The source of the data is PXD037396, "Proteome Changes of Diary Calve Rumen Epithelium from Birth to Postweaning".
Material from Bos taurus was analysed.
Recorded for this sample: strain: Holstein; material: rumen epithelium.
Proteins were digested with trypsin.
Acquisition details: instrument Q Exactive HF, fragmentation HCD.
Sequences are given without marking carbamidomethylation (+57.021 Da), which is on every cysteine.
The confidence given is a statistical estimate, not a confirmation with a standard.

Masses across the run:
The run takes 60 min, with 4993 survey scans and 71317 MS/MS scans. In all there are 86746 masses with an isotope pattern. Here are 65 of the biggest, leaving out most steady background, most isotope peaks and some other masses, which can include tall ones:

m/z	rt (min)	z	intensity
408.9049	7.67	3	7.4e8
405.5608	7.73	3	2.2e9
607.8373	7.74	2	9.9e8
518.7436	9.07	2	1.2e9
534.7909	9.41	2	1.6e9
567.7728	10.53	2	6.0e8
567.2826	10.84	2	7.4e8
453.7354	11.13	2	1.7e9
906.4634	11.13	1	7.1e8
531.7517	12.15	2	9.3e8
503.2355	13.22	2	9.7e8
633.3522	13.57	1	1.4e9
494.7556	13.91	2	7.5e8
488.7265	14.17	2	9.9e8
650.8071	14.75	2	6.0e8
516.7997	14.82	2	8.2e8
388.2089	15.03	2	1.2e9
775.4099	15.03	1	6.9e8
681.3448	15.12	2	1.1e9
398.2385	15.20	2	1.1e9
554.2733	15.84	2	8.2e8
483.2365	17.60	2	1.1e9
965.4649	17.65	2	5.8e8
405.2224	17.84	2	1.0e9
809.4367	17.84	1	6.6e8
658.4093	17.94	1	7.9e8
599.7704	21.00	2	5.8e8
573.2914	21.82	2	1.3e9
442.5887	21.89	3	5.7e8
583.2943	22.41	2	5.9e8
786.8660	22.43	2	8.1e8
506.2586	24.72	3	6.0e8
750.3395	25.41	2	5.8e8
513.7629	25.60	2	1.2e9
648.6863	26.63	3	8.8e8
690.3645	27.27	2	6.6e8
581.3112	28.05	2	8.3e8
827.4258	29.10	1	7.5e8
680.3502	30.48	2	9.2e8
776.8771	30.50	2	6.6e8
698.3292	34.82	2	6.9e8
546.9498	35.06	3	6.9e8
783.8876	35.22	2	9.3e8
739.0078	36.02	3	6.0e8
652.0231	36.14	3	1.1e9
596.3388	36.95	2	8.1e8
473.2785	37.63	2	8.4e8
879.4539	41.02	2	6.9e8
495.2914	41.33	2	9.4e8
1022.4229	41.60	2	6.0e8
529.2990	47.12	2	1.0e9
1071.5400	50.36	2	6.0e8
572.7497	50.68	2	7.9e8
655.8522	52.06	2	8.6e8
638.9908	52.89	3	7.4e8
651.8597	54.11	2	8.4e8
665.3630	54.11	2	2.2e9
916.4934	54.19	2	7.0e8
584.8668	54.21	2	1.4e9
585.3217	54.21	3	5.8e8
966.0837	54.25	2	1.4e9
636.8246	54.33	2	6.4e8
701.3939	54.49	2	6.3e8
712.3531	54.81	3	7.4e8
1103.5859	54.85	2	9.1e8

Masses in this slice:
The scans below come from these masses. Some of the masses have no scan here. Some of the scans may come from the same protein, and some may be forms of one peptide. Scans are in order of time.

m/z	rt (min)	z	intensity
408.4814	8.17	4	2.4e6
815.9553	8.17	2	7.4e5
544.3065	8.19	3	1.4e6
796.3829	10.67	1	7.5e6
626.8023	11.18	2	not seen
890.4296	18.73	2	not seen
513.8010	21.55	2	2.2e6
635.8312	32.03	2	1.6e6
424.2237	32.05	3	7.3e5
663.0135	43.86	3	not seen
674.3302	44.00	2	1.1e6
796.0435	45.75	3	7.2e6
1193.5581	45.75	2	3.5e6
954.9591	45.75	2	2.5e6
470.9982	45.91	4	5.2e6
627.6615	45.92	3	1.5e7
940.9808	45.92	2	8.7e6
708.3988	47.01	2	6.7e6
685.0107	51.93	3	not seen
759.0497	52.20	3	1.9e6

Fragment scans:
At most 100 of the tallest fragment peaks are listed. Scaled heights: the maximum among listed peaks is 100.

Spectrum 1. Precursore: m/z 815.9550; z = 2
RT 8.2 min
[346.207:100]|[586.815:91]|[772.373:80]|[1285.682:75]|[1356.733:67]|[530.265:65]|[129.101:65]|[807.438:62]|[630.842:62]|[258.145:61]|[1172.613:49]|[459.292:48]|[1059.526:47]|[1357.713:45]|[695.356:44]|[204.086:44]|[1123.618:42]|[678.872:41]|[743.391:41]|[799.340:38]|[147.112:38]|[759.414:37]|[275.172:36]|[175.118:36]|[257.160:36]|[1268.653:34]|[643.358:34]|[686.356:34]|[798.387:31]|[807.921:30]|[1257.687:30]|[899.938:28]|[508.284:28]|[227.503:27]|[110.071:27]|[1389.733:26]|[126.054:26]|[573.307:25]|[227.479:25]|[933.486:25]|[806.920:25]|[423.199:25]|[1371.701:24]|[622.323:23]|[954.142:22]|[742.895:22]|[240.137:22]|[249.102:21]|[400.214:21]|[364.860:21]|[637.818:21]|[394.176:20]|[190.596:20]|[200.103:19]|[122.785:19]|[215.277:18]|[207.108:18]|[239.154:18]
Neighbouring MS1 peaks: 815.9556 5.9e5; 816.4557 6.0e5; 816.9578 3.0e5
Proposed peptides:
#1 IKEHGTHQQLLAQK	0.99
Source protein: ATP binding cassette subfamily B member 1 (ABCB1, A0A3Q1MB23)
Assigned peaks: 346.207 -> y3, 586.815 -> b10^2+, 1285.682 -> b11, 1356.733 -> b12, 530.265 -> b9^2+, 129.101 -> y1-H2O, 807.438 -> parent-NH3^2+, 630.842 -> y11^2+, 258.145 -> y2-NH3, 1172.613 -> b10, 459.292 -> y4, 1059.526 -> b9, 695.356 -> y12^2+, 1123.618 -> y10, 678.872 -> b12^2+, 147.112 -> y1, 759.414 -> y13^2+, 275.172 -> y2, 257.160 -> y2-H2O, 1268.653 -> b11-NH3, 643.358 -> b11^2+, 686.356 -> y12-H2O^2+, 508.284 -> b4, 110.071 -> Imm-H, 1389.733 -> y12, 1371.701 -> y12-H2O, 622.323 -> y11-NH3^2+, 742.895 -> b13^2+, 200.103 -> int AQ

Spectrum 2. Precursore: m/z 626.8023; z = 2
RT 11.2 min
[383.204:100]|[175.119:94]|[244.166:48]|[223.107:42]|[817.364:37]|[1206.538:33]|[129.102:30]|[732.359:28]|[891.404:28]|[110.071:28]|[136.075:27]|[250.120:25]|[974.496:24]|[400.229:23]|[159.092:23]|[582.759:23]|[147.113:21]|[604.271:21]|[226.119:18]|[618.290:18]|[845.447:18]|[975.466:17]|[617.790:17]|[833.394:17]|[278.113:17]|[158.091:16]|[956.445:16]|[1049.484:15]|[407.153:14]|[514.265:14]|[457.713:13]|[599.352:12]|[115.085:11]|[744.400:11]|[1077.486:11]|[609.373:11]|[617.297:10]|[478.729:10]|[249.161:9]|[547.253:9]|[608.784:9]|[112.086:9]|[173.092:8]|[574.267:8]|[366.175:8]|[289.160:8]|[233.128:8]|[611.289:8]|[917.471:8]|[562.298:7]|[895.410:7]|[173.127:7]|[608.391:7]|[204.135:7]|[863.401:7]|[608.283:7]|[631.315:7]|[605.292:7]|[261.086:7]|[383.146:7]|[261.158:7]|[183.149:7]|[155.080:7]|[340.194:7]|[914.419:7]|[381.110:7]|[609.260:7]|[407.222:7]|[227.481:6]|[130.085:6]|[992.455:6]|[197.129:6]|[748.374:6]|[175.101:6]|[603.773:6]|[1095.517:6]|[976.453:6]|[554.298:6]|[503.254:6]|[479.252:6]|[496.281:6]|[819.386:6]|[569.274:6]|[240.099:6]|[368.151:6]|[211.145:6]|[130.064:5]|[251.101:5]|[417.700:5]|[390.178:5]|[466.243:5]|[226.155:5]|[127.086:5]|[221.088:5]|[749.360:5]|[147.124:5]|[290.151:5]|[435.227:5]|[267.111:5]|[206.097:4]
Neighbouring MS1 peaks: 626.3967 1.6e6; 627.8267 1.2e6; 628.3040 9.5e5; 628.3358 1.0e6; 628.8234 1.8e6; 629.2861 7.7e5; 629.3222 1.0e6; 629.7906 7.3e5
Proposed peptides: none found

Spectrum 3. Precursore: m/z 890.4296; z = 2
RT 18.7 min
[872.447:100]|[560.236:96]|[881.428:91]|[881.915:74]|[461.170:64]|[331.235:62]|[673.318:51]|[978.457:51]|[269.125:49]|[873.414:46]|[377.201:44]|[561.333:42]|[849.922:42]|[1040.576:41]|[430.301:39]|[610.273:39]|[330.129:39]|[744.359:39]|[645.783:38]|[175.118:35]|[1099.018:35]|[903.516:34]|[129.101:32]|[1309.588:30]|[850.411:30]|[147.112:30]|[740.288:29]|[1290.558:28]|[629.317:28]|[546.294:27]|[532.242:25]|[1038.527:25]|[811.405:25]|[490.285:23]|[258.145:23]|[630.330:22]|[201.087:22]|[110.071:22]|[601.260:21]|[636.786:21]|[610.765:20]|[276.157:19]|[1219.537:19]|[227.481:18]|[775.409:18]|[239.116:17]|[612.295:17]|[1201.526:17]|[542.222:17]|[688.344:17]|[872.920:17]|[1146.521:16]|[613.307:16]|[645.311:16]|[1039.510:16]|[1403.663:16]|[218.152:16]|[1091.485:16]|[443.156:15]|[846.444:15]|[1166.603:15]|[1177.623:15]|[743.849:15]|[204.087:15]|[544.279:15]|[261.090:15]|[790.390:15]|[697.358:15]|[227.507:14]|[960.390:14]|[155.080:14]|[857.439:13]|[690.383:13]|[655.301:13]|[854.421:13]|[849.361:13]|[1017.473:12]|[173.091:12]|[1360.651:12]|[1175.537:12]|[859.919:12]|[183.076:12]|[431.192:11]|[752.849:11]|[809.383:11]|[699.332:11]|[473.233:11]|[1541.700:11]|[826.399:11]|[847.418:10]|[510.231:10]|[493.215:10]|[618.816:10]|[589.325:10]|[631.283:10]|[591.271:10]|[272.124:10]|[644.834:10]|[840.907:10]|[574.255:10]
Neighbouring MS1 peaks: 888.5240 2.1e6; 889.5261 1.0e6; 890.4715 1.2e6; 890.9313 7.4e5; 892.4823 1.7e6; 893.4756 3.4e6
Proposed peptides:
#1 EAADSEHHTLQALTEK	0.99
Source protein: Cytoskeleton associated protein 4 (CKAP4, F1ME65)
Assigned peaks: 881.428 -> parent-H2O^2+, 881.915 -> parent-NH3^2+, 377.201 -> y3, 561.333 -> y5, 1040.576 -> y9, 610.273 -> b11^2+, 645.783 -> b12^2+, 903.516 -> y8, 129.101 -> y1-H2O, 147.112 -> y1, 740.288 -> b7, 1290.558 -> b12, 490.285 -> y4, 258.145 -> y2-H2O, 201.087 -> b2, 110.071 -> Imm-H, 601.260 -> b11-H2O^2+, 636.786 -> b12-H2O^2+, 276.157 -> y2, 1219.537 -> b11, 1201.526 -> b11-H2O, 688.344 -> y12-H2O^2+, 1403.663 -> b13, 1091.485 -> b10, 1177.623 -> y10, 743.849 -> b14-H2O^2+, 790.390 -> y14^2+, 697.358 -> y12^2+, 960.390 -> b9-H2O, 173.091 -> a2, 183.076 -> b2-H2O, 752.849 -> b14^2+, 589.325 -> y10^2+, 272.124 -> b3, 644.834 -> y11-H2O^2+

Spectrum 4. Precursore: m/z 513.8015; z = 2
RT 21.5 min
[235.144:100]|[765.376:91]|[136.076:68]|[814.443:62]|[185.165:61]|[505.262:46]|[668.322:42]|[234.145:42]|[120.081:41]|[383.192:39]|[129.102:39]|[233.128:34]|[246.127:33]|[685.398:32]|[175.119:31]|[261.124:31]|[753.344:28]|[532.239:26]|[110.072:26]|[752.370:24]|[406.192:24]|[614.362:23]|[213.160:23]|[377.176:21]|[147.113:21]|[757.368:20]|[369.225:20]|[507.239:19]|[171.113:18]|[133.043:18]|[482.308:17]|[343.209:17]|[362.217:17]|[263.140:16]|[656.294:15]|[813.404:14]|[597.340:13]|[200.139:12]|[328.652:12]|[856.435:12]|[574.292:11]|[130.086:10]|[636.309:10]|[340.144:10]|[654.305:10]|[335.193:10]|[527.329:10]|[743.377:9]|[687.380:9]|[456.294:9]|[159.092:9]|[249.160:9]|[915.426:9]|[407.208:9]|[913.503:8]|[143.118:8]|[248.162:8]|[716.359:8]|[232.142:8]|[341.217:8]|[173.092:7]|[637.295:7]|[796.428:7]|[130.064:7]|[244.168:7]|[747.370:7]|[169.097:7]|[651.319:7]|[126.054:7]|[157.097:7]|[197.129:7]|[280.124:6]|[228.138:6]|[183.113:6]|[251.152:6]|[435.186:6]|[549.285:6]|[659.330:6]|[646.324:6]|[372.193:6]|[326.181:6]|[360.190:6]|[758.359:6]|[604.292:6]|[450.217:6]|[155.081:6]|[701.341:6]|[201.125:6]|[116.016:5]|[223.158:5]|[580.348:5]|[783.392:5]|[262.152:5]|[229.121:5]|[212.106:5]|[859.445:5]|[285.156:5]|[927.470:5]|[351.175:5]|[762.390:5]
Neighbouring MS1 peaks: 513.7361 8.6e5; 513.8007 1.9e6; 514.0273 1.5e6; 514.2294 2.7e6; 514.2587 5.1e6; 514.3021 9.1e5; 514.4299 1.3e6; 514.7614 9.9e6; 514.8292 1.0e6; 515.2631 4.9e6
Proposed peptides:
#1 LVEASALPAR	0.99
Source protein: Ribosomal oxygenase 1 (RIOX1, A5PK74)
Assigned peaks: 814.443 -> y8, 185.165 -> a2, 685.398 -> y7, 175.119 -> y1, 614.362 -> y6, 213.160 -> b2, 343.209 -> y3, 597.340 -> y6-NH3, 527.329 -> y5, 456.294 -> y4, 913.503 -> y9, 796.428 -> y8-H2O, 326.181 -> y3-NH3
Probable co-eluting peptide: TAVCDIPPR (2+, m/z 514.76): 173.092 -> b2, 369.225 -> y3, 482.308 -> y4, 757.368 -> y6, 856.435 -> y7, 927.470 -> y8

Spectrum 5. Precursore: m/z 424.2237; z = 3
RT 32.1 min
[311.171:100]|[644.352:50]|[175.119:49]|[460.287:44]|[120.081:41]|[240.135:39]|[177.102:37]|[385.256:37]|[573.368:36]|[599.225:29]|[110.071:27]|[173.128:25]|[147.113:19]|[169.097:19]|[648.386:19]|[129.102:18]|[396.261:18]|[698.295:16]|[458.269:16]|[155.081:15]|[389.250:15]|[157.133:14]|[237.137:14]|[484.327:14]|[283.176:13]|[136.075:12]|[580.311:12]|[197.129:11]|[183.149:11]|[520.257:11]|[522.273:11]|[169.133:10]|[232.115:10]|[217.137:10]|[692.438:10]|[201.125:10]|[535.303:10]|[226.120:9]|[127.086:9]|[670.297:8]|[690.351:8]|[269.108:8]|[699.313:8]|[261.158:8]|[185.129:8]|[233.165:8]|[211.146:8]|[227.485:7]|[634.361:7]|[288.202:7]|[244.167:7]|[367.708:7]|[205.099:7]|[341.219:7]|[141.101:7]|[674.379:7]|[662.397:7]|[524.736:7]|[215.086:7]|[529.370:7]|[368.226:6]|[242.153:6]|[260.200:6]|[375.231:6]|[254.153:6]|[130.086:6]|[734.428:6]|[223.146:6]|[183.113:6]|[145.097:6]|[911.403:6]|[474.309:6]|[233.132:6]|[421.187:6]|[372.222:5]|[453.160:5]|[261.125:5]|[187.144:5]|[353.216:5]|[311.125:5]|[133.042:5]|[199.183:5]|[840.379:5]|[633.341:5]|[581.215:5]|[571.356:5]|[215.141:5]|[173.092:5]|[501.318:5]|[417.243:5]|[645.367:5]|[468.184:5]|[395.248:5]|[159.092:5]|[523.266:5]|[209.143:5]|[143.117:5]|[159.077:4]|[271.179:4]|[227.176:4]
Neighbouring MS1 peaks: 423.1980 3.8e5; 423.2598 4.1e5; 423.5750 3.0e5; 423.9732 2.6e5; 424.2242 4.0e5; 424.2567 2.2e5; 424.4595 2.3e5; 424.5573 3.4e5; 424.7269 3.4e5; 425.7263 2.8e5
Proposed peptides:
#1 HMN[Deamidated]SAGVLATLR	0.95
Source protein: 3'(2'),5'-bisphosphate nucleotidase 1 (BPNT1, Q3ZCK3)
Assigned peaks: 175.119 -> y1, 460.287 -> y4, 573.368 -> y5, 599.225 -> b6, 110.071 -> Imm-H, 698.295 -> b7, 389.250 -> y3, 670.297 -> a7, 269.108 -> b2, 288.202 -> y2, 341.219 -> int AGVL, 372.222 -> y3-NH3, 453.160 -> b4-H2O, 581.215 -> b6-H2O, 271.179 -> y2-NH3

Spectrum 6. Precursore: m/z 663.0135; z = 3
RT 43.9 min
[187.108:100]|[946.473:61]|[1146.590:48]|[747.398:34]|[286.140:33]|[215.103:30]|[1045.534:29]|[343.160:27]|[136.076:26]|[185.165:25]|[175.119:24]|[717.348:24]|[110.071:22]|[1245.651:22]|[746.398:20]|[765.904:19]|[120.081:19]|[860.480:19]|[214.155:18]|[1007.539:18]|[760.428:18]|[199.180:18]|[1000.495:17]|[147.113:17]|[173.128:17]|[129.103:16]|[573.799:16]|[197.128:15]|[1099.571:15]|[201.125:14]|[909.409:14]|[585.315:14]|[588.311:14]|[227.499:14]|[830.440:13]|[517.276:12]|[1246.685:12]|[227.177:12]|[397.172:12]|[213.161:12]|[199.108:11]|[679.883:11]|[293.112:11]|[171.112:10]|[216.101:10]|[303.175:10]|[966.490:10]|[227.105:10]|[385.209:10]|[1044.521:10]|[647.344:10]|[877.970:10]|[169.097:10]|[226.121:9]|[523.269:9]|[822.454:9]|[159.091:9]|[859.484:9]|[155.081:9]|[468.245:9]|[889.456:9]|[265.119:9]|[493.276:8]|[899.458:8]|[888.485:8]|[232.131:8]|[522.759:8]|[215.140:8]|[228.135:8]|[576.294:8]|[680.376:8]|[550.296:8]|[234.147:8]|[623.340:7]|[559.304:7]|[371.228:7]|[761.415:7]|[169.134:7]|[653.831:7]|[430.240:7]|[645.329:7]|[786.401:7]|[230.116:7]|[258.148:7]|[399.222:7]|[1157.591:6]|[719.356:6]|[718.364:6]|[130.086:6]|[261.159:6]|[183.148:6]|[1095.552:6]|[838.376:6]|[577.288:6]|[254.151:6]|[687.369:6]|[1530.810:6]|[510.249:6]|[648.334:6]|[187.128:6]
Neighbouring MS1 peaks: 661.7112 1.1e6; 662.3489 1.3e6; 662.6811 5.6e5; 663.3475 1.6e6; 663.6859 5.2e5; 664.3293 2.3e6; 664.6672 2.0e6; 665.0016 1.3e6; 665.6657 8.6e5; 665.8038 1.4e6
Proposed peptides:
#1 EPHGQLGPVELLEASPASR	0.90
#2 DVQIGDIVTVGECRPLSK at M+1	0.05
Source protein: Ribosomal oxygenase 1 (RIOX1, A5PK74)
Assigned peaks (top candidate): 286.140 -> y6-NH3^2+, 175.119 -> y1, 717.348 -> y7, 110.071 -> Imm-H, 588.311 -> y6, 830.440 -> y8, 517.276 -> y5, 199.108 -> a2, 227.105 -> b2, 1044.521 -> b10, 522.759 -> b10^2+, 430.240 -> y4, 1157.591 -> b11, 719.356 -> b7

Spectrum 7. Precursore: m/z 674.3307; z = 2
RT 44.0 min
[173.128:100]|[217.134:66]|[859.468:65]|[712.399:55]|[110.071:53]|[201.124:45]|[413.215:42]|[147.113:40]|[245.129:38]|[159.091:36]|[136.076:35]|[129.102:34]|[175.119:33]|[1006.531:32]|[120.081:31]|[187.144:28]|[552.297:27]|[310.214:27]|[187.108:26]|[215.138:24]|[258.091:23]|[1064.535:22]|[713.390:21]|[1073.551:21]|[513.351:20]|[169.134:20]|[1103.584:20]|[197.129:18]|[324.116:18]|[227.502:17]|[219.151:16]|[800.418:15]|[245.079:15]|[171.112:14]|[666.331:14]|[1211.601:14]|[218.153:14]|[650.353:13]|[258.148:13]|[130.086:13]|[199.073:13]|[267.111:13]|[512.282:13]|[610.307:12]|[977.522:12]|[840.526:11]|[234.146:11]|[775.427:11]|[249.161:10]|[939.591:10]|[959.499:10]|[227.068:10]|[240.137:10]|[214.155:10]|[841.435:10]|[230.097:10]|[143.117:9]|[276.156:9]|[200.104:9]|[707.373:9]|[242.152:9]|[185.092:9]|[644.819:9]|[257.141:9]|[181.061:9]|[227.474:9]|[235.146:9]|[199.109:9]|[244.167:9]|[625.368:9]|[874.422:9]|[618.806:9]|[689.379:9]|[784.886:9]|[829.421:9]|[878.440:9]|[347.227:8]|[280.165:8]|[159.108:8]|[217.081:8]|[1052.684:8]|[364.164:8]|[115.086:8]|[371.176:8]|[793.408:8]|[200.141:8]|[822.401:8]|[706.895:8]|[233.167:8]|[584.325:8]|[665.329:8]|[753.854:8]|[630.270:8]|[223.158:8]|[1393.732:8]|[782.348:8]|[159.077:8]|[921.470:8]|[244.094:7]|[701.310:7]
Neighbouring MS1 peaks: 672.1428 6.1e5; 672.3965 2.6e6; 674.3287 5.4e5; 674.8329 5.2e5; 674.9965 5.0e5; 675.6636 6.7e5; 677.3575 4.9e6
Proposed peptides:
#1 EDPFFSLVHEK	0.99
Source protein: FAST kinase domain-containing protein 4 (TBRG4, Q3SZK4)
Assigned peaks: 859.468 -> y7, 712.399 -> y6, 110.071 -> Imm-H, 413.215 -> y3, 147.113 -> y1, 129.102 -> y1-H2O, 1006.531 -> y8, 120.081 -> Imm-F, 552.297 -> y9^2+, 1103.584 -> y9, 324.116 -> b3-H2O, 245.079 -> b2, 258.148 -> y2-H2O, 130.086 -> y1-NH3, 512.282 -> y4, 227.068 -> b2-H2O, 276.156 -> y2, 625.368 -> y5, 217.081 -> a2, 665.329 -> parent-H2O^2+

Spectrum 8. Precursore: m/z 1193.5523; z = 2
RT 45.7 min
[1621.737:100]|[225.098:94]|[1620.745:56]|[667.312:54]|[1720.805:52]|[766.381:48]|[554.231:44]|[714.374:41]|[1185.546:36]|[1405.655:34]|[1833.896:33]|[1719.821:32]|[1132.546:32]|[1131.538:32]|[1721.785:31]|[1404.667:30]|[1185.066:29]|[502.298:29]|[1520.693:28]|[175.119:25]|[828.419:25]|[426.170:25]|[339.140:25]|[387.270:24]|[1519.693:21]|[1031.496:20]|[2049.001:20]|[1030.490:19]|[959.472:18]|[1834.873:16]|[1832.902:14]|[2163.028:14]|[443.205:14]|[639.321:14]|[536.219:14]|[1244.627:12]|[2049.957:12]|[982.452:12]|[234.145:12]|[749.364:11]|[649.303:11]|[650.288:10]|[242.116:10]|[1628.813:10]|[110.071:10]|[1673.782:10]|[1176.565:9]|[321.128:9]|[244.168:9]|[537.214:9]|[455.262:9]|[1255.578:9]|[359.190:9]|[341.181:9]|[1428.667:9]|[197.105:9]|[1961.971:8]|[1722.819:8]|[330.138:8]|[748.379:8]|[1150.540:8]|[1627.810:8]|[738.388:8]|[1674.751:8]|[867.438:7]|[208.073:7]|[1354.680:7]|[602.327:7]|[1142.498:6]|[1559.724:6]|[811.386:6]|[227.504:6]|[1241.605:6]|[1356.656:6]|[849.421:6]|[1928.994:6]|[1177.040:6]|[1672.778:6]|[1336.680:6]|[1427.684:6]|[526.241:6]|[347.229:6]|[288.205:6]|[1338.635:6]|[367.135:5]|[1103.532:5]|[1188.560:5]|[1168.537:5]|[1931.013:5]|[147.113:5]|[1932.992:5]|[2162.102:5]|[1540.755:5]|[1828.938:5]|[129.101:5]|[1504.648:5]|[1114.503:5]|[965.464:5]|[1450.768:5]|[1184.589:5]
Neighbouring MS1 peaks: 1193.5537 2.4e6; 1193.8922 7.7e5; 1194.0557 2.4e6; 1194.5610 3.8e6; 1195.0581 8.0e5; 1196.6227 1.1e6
Proposed peptides:
#1 SHNSQLVTDCITAMNPDDVLR	0.99
Source protein: 3'(2'),5'-bisphosphate nucleotidase 1 (BPNT1, Q3ZCK3)
Assigned peaks: 1621.737 -> y14 13C, 225.098 -> b2, 1620.745 -> y14, 667.312 -> b6, 766.381 -> b7, 554.231 -> b5, 714.374 -> y6, 1719.821 -> y15, 1132.546 -> y10 13C, 1131.538 -> y10, 1404.667 -> y12, 1185.066 -> parent-NH3^2+, 502.298 -> y4, 1520.693 -> y13 13C, 175.119 -> y1, 828.419 -> y7, 426.170 -> b4, 339.140 -> b3, 387.270 -> y3, 1519.693 -> y13, 1031.496 -> y9 13C, 1030.490 -> y9, 959.472 -> y8, 1832.902 -> y16, 639.321 -> a6, 536.219 -> b5-H2O, 1244.627 -> y11, 982.452 -> b9, 749.364 -> b7-NH3, 649.303 -> b6-H2O, 650.288 -> b6-NH3, 110.071 -> Imm-H, 321.128 -> b3-H2O, 537.214 -> b5-NH3, 1255.578 -> b11, 197.105 -> a2, 330.138 -> int NSQ, 748.379 -> b7-H2O, 738.388 -> a7, 867.438 -> b8, 1142.498 -> b10, 811.386 -> y7-NH3, 849.421 -> b8-H2O, 1427.684 -> b13, 526.241 -> a5, 288.205 -> y2, 1338.635 -> b12-H2O, 1114.503 -> y10-NH3

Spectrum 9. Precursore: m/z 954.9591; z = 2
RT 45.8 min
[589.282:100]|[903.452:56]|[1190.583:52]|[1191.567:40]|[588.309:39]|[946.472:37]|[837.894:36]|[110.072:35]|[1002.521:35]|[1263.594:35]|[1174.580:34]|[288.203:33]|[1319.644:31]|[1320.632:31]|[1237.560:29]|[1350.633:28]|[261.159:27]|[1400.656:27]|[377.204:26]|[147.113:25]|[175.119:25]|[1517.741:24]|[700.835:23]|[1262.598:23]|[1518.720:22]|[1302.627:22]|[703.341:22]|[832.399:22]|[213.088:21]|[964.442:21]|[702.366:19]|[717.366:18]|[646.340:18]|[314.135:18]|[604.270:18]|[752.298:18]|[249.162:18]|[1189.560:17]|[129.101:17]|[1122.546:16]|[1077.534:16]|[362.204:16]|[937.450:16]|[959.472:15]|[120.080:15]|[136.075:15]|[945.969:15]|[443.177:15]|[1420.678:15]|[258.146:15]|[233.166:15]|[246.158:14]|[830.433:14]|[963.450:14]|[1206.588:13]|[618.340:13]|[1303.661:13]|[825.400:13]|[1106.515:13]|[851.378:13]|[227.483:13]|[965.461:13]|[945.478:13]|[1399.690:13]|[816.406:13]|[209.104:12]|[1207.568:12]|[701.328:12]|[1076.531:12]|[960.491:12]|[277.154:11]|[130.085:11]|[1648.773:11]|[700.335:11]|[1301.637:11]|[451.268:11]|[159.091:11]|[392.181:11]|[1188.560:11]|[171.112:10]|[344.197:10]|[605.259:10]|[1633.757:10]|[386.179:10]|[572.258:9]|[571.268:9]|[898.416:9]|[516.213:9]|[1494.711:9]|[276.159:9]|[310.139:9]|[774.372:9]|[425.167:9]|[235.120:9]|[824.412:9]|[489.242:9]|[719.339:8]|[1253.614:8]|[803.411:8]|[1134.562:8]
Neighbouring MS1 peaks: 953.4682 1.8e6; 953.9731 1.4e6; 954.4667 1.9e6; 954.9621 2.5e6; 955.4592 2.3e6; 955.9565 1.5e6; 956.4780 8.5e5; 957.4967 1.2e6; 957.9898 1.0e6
Proposed peptides:
#1 LYDPTEGMVSIDGQDIR	0.99
Source protein: ATP binding cassette subfamily B member 1 (ABCB1, A0A3Q1MB23)
Assigned peaks: 903.452 -> y8, 1190.583 -> y11, 588.309 -> y5, 1002.521 -> y9, 288.203 -> y2, 1319.644 -> y12, 175.119 -> y1, 1517.741 -> y14, 703.341 -> y6, 314.135 -> int DPT, 249.162 -> a2, 136.075 -> Imm-Y, 443.177 -> int DPTE, 1420.678 -> y13, 1206.588 -> b11, 277.154 -> b2, 392.181 -> b3, 1188.560 -> b11-H2O, 898.416 -> y16^2+, 516.213 -> int PTEGM, 489.242 -> b4
Probable co-eluting peptide: LFTFHADICTLPDTEK (2+, m/z 954.47): 147.113 -> y1, 261.159 -> b2, 377.204 -> y3, 589.282 -> y5, 646.340 -> b5, 702.366 -> y6, 803.411 -> y7, 832.399 -> b7, 945.478 -> b8, 963.450 -> y8, 1076.531 -> y9, 1262.598 -> y11

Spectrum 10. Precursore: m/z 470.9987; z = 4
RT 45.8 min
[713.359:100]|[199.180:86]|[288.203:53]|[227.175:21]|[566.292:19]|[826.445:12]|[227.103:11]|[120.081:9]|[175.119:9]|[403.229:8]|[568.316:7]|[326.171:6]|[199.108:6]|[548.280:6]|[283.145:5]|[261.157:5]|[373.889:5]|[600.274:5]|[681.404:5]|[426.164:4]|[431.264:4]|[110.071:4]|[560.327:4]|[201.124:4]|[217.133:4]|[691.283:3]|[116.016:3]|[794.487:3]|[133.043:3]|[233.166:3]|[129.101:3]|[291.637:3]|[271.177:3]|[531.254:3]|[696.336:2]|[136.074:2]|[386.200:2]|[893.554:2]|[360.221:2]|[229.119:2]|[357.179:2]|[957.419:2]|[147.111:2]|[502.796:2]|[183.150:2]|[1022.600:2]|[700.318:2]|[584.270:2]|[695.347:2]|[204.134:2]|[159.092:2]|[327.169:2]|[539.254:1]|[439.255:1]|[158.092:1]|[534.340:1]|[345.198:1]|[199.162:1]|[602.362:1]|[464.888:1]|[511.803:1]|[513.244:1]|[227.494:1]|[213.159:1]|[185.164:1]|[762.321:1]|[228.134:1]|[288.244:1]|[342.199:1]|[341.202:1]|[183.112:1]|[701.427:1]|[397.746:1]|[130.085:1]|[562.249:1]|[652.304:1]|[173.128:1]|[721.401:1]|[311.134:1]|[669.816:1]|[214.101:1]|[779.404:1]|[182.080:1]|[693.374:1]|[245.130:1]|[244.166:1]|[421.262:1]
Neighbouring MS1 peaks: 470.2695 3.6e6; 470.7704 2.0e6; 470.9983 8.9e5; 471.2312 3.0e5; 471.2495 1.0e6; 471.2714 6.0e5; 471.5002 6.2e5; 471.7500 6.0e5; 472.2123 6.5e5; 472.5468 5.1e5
Proposed peptides:
#1 KWDTCAPEVILHAVGGK	0.90
Source protein: 3'(2'),5'-bisphosphate nucleotidase 1 (BPNT1, Q3ZCK3)
Assigned peaks: 568.316 -> y6, 261.157 -> y3, 373.889 -> y11^3+, 681.404 -> y7, 431.264 -> y5, 110.071 -> Imm-H, 560.327 -> y11^2+, 691.283 -> b5, 794.487 -> y8, 133.043 -> Imm-C(cam), 129.101 -> y1-H2O, 531.254 -> b4, 893.554 -> y9, 360.221 -> y4, 147.111 -> y1, 502.796 -> y10-H2O^2+, 1022.600 -> y10, 204.134 -> y2, 159.092 -> Imm-W, 158.092 -> b2^2+, 511.803 -> y10^2+, 513.244 -> b4-H2O, 762.321 -> b6, 341.202 -> y7^2+, 397.746 -> y8^2+, 130.085 -> y1-NH3

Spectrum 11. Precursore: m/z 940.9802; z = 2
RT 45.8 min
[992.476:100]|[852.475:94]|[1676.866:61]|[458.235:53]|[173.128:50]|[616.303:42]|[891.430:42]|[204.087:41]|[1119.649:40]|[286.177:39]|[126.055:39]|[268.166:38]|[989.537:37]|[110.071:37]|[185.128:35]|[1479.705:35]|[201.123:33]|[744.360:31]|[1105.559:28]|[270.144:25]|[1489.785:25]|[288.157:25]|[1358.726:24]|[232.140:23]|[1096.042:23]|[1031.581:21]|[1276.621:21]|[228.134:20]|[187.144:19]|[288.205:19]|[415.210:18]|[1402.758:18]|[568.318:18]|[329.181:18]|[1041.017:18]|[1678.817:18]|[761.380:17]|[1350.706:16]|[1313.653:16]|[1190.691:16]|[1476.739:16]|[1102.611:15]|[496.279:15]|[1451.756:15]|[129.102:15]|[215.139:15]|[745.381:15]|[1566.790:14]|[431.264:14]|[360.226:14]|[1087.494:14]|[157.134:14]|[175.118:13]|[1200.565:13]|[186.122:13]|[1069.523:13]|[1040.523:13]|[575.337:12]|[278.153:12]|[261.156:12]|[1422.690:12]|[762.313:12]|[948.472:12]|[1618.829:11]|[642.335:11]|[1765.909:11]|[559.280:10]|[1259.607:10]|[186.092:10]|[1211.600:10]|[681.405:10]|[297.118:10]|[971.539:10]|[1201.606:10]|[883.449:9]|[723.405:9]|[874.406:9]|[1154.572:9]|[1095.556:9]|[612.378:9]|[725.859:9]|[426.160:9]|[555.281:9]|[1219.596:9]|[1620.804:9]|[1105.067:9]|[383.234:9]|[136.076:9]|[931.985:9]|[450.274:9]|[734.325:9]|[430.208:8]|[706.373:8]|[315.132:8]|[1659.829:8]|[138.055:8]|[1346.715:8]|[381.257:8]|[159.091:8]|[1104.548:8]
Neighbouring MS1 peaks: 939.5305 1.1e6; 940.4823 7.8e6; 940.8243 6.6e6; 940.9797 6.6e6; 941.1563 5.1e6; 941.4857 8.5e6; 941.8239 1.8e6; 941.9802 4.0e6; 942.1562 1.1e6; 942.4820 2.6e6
The same neutral mass as scan 10, in a different charge state and at about the same time. Shared peaks include that scan's b6, y3, y4, y5, y6 and y7.
Proposed peptides:
#1 KWDTCAPEVILHAVGGK	0.90
Source protein: 3'(2'),5'-bisphosphate nucleotidase 1 (BPNT1, Q3ZCK3)
Assigned peaks: 1119.649 -> y11, 110.071 -> Imm-H, 568.318 -> y6, 761.380 -> b13^2+, 1350.706 -> y13, 1313.653 -> b11, 1190.691 -> y12, 1102.611 -> y11-NH3, 1451.756 -> y14, 129.102 -> y1-H2O, 1566.790 -> y15, 431.264 -> y5, 360.226 -> y4, 1087.494 -> b9, 1200.565 -> b10, 186.122 -> y2-H2O, 261.156 -> y3, 762.313 -> b6, 681.405 -> y7, 725.859 -> b12^2+, 1620.804 -> b14, 931.985 -> parent-H2O^2+, 734.325 -> a6, 430.208 -> b3, 1659.829 -> b15-H2O, 159.091 -> Imm-W
Probable co-eluting peptide: LATLNVQGQEFESGGSVIHPLNLHMK (3+, m/z 940.49): 185.128 -> b2, 278.153 -> y2, 286.177 -> b3, 415.210 -> y3, 642.335 -> y5, 852.475 -> y7, 989.537 -> y8, 1402.758 -> y13, 1489.785 -> y14, 1618.829 -> y15, 1765.909 -> y16

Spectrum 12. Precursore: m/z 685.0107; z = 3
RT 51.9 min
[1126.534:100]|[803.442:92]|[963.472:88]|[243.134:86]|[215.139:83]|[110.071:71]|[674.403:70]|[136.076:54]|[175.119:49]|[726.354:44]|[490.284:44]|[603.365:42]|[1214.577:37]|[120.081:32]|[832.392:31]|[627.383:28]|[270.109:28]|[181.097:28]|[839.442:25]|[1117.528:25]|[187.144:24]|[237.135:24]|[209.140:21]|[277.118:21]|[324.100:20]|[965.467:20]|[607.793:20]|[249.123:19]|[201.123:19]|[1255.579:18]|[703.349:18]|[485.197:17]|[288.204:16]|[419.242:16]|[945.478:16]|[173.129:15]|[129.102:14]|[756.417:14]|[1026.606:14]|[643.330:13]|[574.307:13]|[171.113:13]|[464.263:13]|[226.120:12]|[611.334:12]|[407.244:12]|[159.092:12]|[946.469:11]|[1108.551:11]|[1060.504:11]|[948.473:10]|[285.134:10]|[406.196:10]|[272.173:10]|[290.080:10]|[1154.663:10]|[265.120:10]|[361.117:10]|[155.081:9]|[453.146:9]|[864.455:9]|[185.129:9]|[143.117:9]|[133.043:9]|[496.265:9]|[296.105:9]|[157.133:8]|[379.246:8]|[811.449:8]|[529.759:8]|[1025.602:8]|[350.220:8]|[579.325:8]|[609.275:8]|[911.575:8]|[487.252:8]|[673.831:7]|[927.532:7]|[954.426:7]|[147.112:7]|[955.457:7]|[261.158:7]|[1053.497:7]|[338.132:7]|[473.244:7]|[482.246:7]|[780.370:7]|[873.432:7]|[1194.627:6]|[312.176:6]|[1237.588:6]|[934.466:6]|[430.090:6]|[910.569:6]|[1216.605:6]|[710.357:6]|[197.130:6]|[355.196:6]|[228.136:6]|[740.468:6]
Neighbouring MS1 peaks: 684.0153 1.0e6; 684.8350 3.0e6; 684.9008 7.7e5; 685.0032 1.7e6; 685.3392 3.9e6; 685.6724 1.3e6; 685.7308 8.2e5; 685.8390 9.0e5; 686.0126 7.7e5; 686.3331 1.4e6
Proposed peptides:
#1 HVINFDLPGDIEEYVHR	0.99
Source protein: a variant or close relative of RNA helicase (DDX3X, A0AAA9TWX8)
Assigned peaks: 110.071 -> Imm-H, 136.076 -> Imm-Y, 175.119 -> y1, 726.354 -> b6, 1214.577 -> y10, 120.081 -> Imm-F, 832.392 -> y6, 270.109 -> int PGD, 839.442 -> b7, 1117.528 -> y9, 237.135 -> b2, 209.140 -> a2, 607.793 -> y10^2+, 703.349 -> y5, 945.478 -> y7, 574.307 -> y4, 464.263 -> b4, 611.334 -> b5, 1108.551 -> b10, 1060.504 -> y8, 811.449 -> a7, 350.220 -> b3, 473.244 -> y7^2+, 312.176 -> y2

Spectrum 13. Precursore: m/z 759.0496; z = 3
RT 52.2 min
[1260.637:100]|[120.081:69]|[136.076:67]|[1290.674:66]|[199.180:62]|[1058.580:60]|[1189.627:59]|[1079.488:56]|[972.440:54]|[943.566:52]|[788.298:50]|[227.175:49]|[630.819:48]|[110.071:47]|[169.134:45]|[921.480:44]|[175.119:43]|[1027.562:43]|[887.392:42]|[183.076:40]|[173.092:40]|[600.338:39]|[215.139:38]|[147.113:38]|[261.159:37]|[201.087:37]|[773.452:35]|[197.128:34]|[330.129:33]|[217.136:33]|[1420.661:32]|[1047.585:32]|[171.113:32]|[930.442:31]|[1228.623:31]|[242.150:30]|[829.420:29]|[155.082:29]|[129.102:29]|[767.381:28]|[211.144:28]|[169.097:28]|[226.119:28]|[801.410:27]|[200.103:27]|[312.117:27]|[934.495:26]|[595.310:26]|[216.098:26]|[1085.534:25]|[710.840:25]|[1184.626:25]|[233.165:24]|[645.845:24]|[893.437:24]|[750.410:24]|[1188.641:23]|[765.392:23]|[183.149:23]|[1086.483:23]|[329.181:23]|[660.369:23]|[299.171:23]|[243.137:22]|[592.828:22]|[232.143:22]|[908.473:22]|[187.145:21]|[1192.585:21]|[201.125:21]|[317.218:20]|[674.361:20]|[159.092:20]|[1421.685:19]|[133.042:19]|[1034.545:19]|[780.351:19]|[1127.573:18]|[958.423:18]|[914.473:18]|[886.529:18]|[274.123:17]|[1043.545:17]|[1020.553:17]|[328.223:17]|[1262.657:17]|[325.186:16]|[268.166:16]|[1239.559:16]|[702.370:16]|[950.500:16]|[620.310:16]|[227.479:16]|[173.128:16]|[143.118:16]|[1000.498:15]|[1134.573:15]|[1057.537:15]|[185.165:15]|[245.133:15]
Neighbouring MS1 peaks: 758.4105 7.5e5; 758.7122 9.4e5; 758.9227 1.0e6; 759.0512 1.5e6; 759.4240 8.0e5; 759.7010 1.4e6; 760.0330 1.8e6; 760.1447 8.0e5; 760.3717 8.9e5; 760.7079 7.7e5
Proposed peptides:
#1 EAELQAVLCPEFHTQFLGGK at M+1	0.98
Source protein: FAST kinase domain-containing protein 4 (TBRG4, Q3SZK4)
Assigned peaks: 1260.637 -> y11, 120.081 -> Imm-F, 630.819 -> y11^2+, 110.071 -> Imm-H, 183.076 -> b2-H2O, 173.092 -> a2, 147.113 -> y1, 261.159 -> y3, 201.087 -> b2, 330.129 -> b3, 1420.661 -> y12, 129.102 -> y1-H2O, 767.381 -> y13^2+, 312.117 -> b3-H2O, 710.840 -> y12^2+, 750.410 -> y7, 299.171 -> int QAV, 133.042 -> Imm-C(cam), 1034.545 -> y9, 325.186 -> y6^2+

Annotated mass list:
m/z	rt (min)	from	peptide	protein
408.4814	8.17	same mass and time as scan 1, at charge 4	IKEHGTHQQLLAQK	ABCB1
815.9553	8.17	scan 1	IKEHGTHQQLLAQK	ABCB1
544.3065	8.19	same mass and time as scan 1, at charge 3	IKEHGTHQQLLAQK	ABCB1
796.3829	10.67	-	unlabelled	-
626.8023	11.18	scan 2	unlabelled	-
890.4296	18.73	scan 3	EAADSEHHTLQALTEK	CKAP4
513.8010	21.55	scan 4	LVEASALPAR	RIOX1
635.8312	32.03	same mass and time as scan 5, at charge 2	HMN[Deamidated]SAGVLATLR	BPNT1
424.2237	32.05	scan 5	HMN[Deamidated]SAGVLATLR	BPNT1
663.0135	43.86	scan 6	EPHGQLGPVELLEASPASR	RIOX1
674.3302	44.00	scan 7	EDPFFSLVHEK	TBRG4
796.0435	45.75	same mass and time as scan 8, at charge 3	SHNSQLVTDCITAMNPDDVLR	BPNT1
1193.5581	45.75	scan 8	SHNSQLVTDCITAMNPDDVLR	BPNT1
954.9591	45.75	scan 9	LYDPTEGMVSIDGQDIR	ABCB1
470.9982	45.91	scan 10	KWDTCAPEVILHAVGGK	BPNT1
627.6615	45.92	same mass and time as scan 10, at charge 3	KWDTCAPEVILHAVGGK	BPNT1
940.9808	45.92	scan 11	KWDTCAPEVILHAVGGK	BPNT1
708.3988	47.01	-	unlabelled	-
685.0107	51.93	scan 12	HVINFDLPGDIEEYVHR	a variant or close relative of DDX3X
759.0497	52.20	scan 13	EAELQAVLCPEFHTQFLGGK at M+1	TBRG4

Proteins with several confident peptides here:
- Scans 1 and 9: 2 peptides of ATP binding cassette subfamily B member 1 (ABCB1, A0A3Q1MB23). These scans cover residues 451-467 and 1233-1246 of its 1267 residues.
- Scans 4 and 6: 2 peptides of Ribosomal oxygenase 1 (RIOX1, A5PK74). These scans cover residues 94-112 and 160-169 of its 667 residues.
- Scans 5, 8, 10 and 11: 3 peptides of 3'(2'),5'-bisphosphate nucleotidase 1 (BPNT1, Q3ZCK3). These scans cover residues 197-217, 245-261 and 278-289 of its 308 residues.
- Scans 7 and 13: 2 peptides of FAST kinase domain-containing protein 4 (TBRG4, Q3SZK4). These scans cover residues 387-397 and 425-444 of its 632 residues.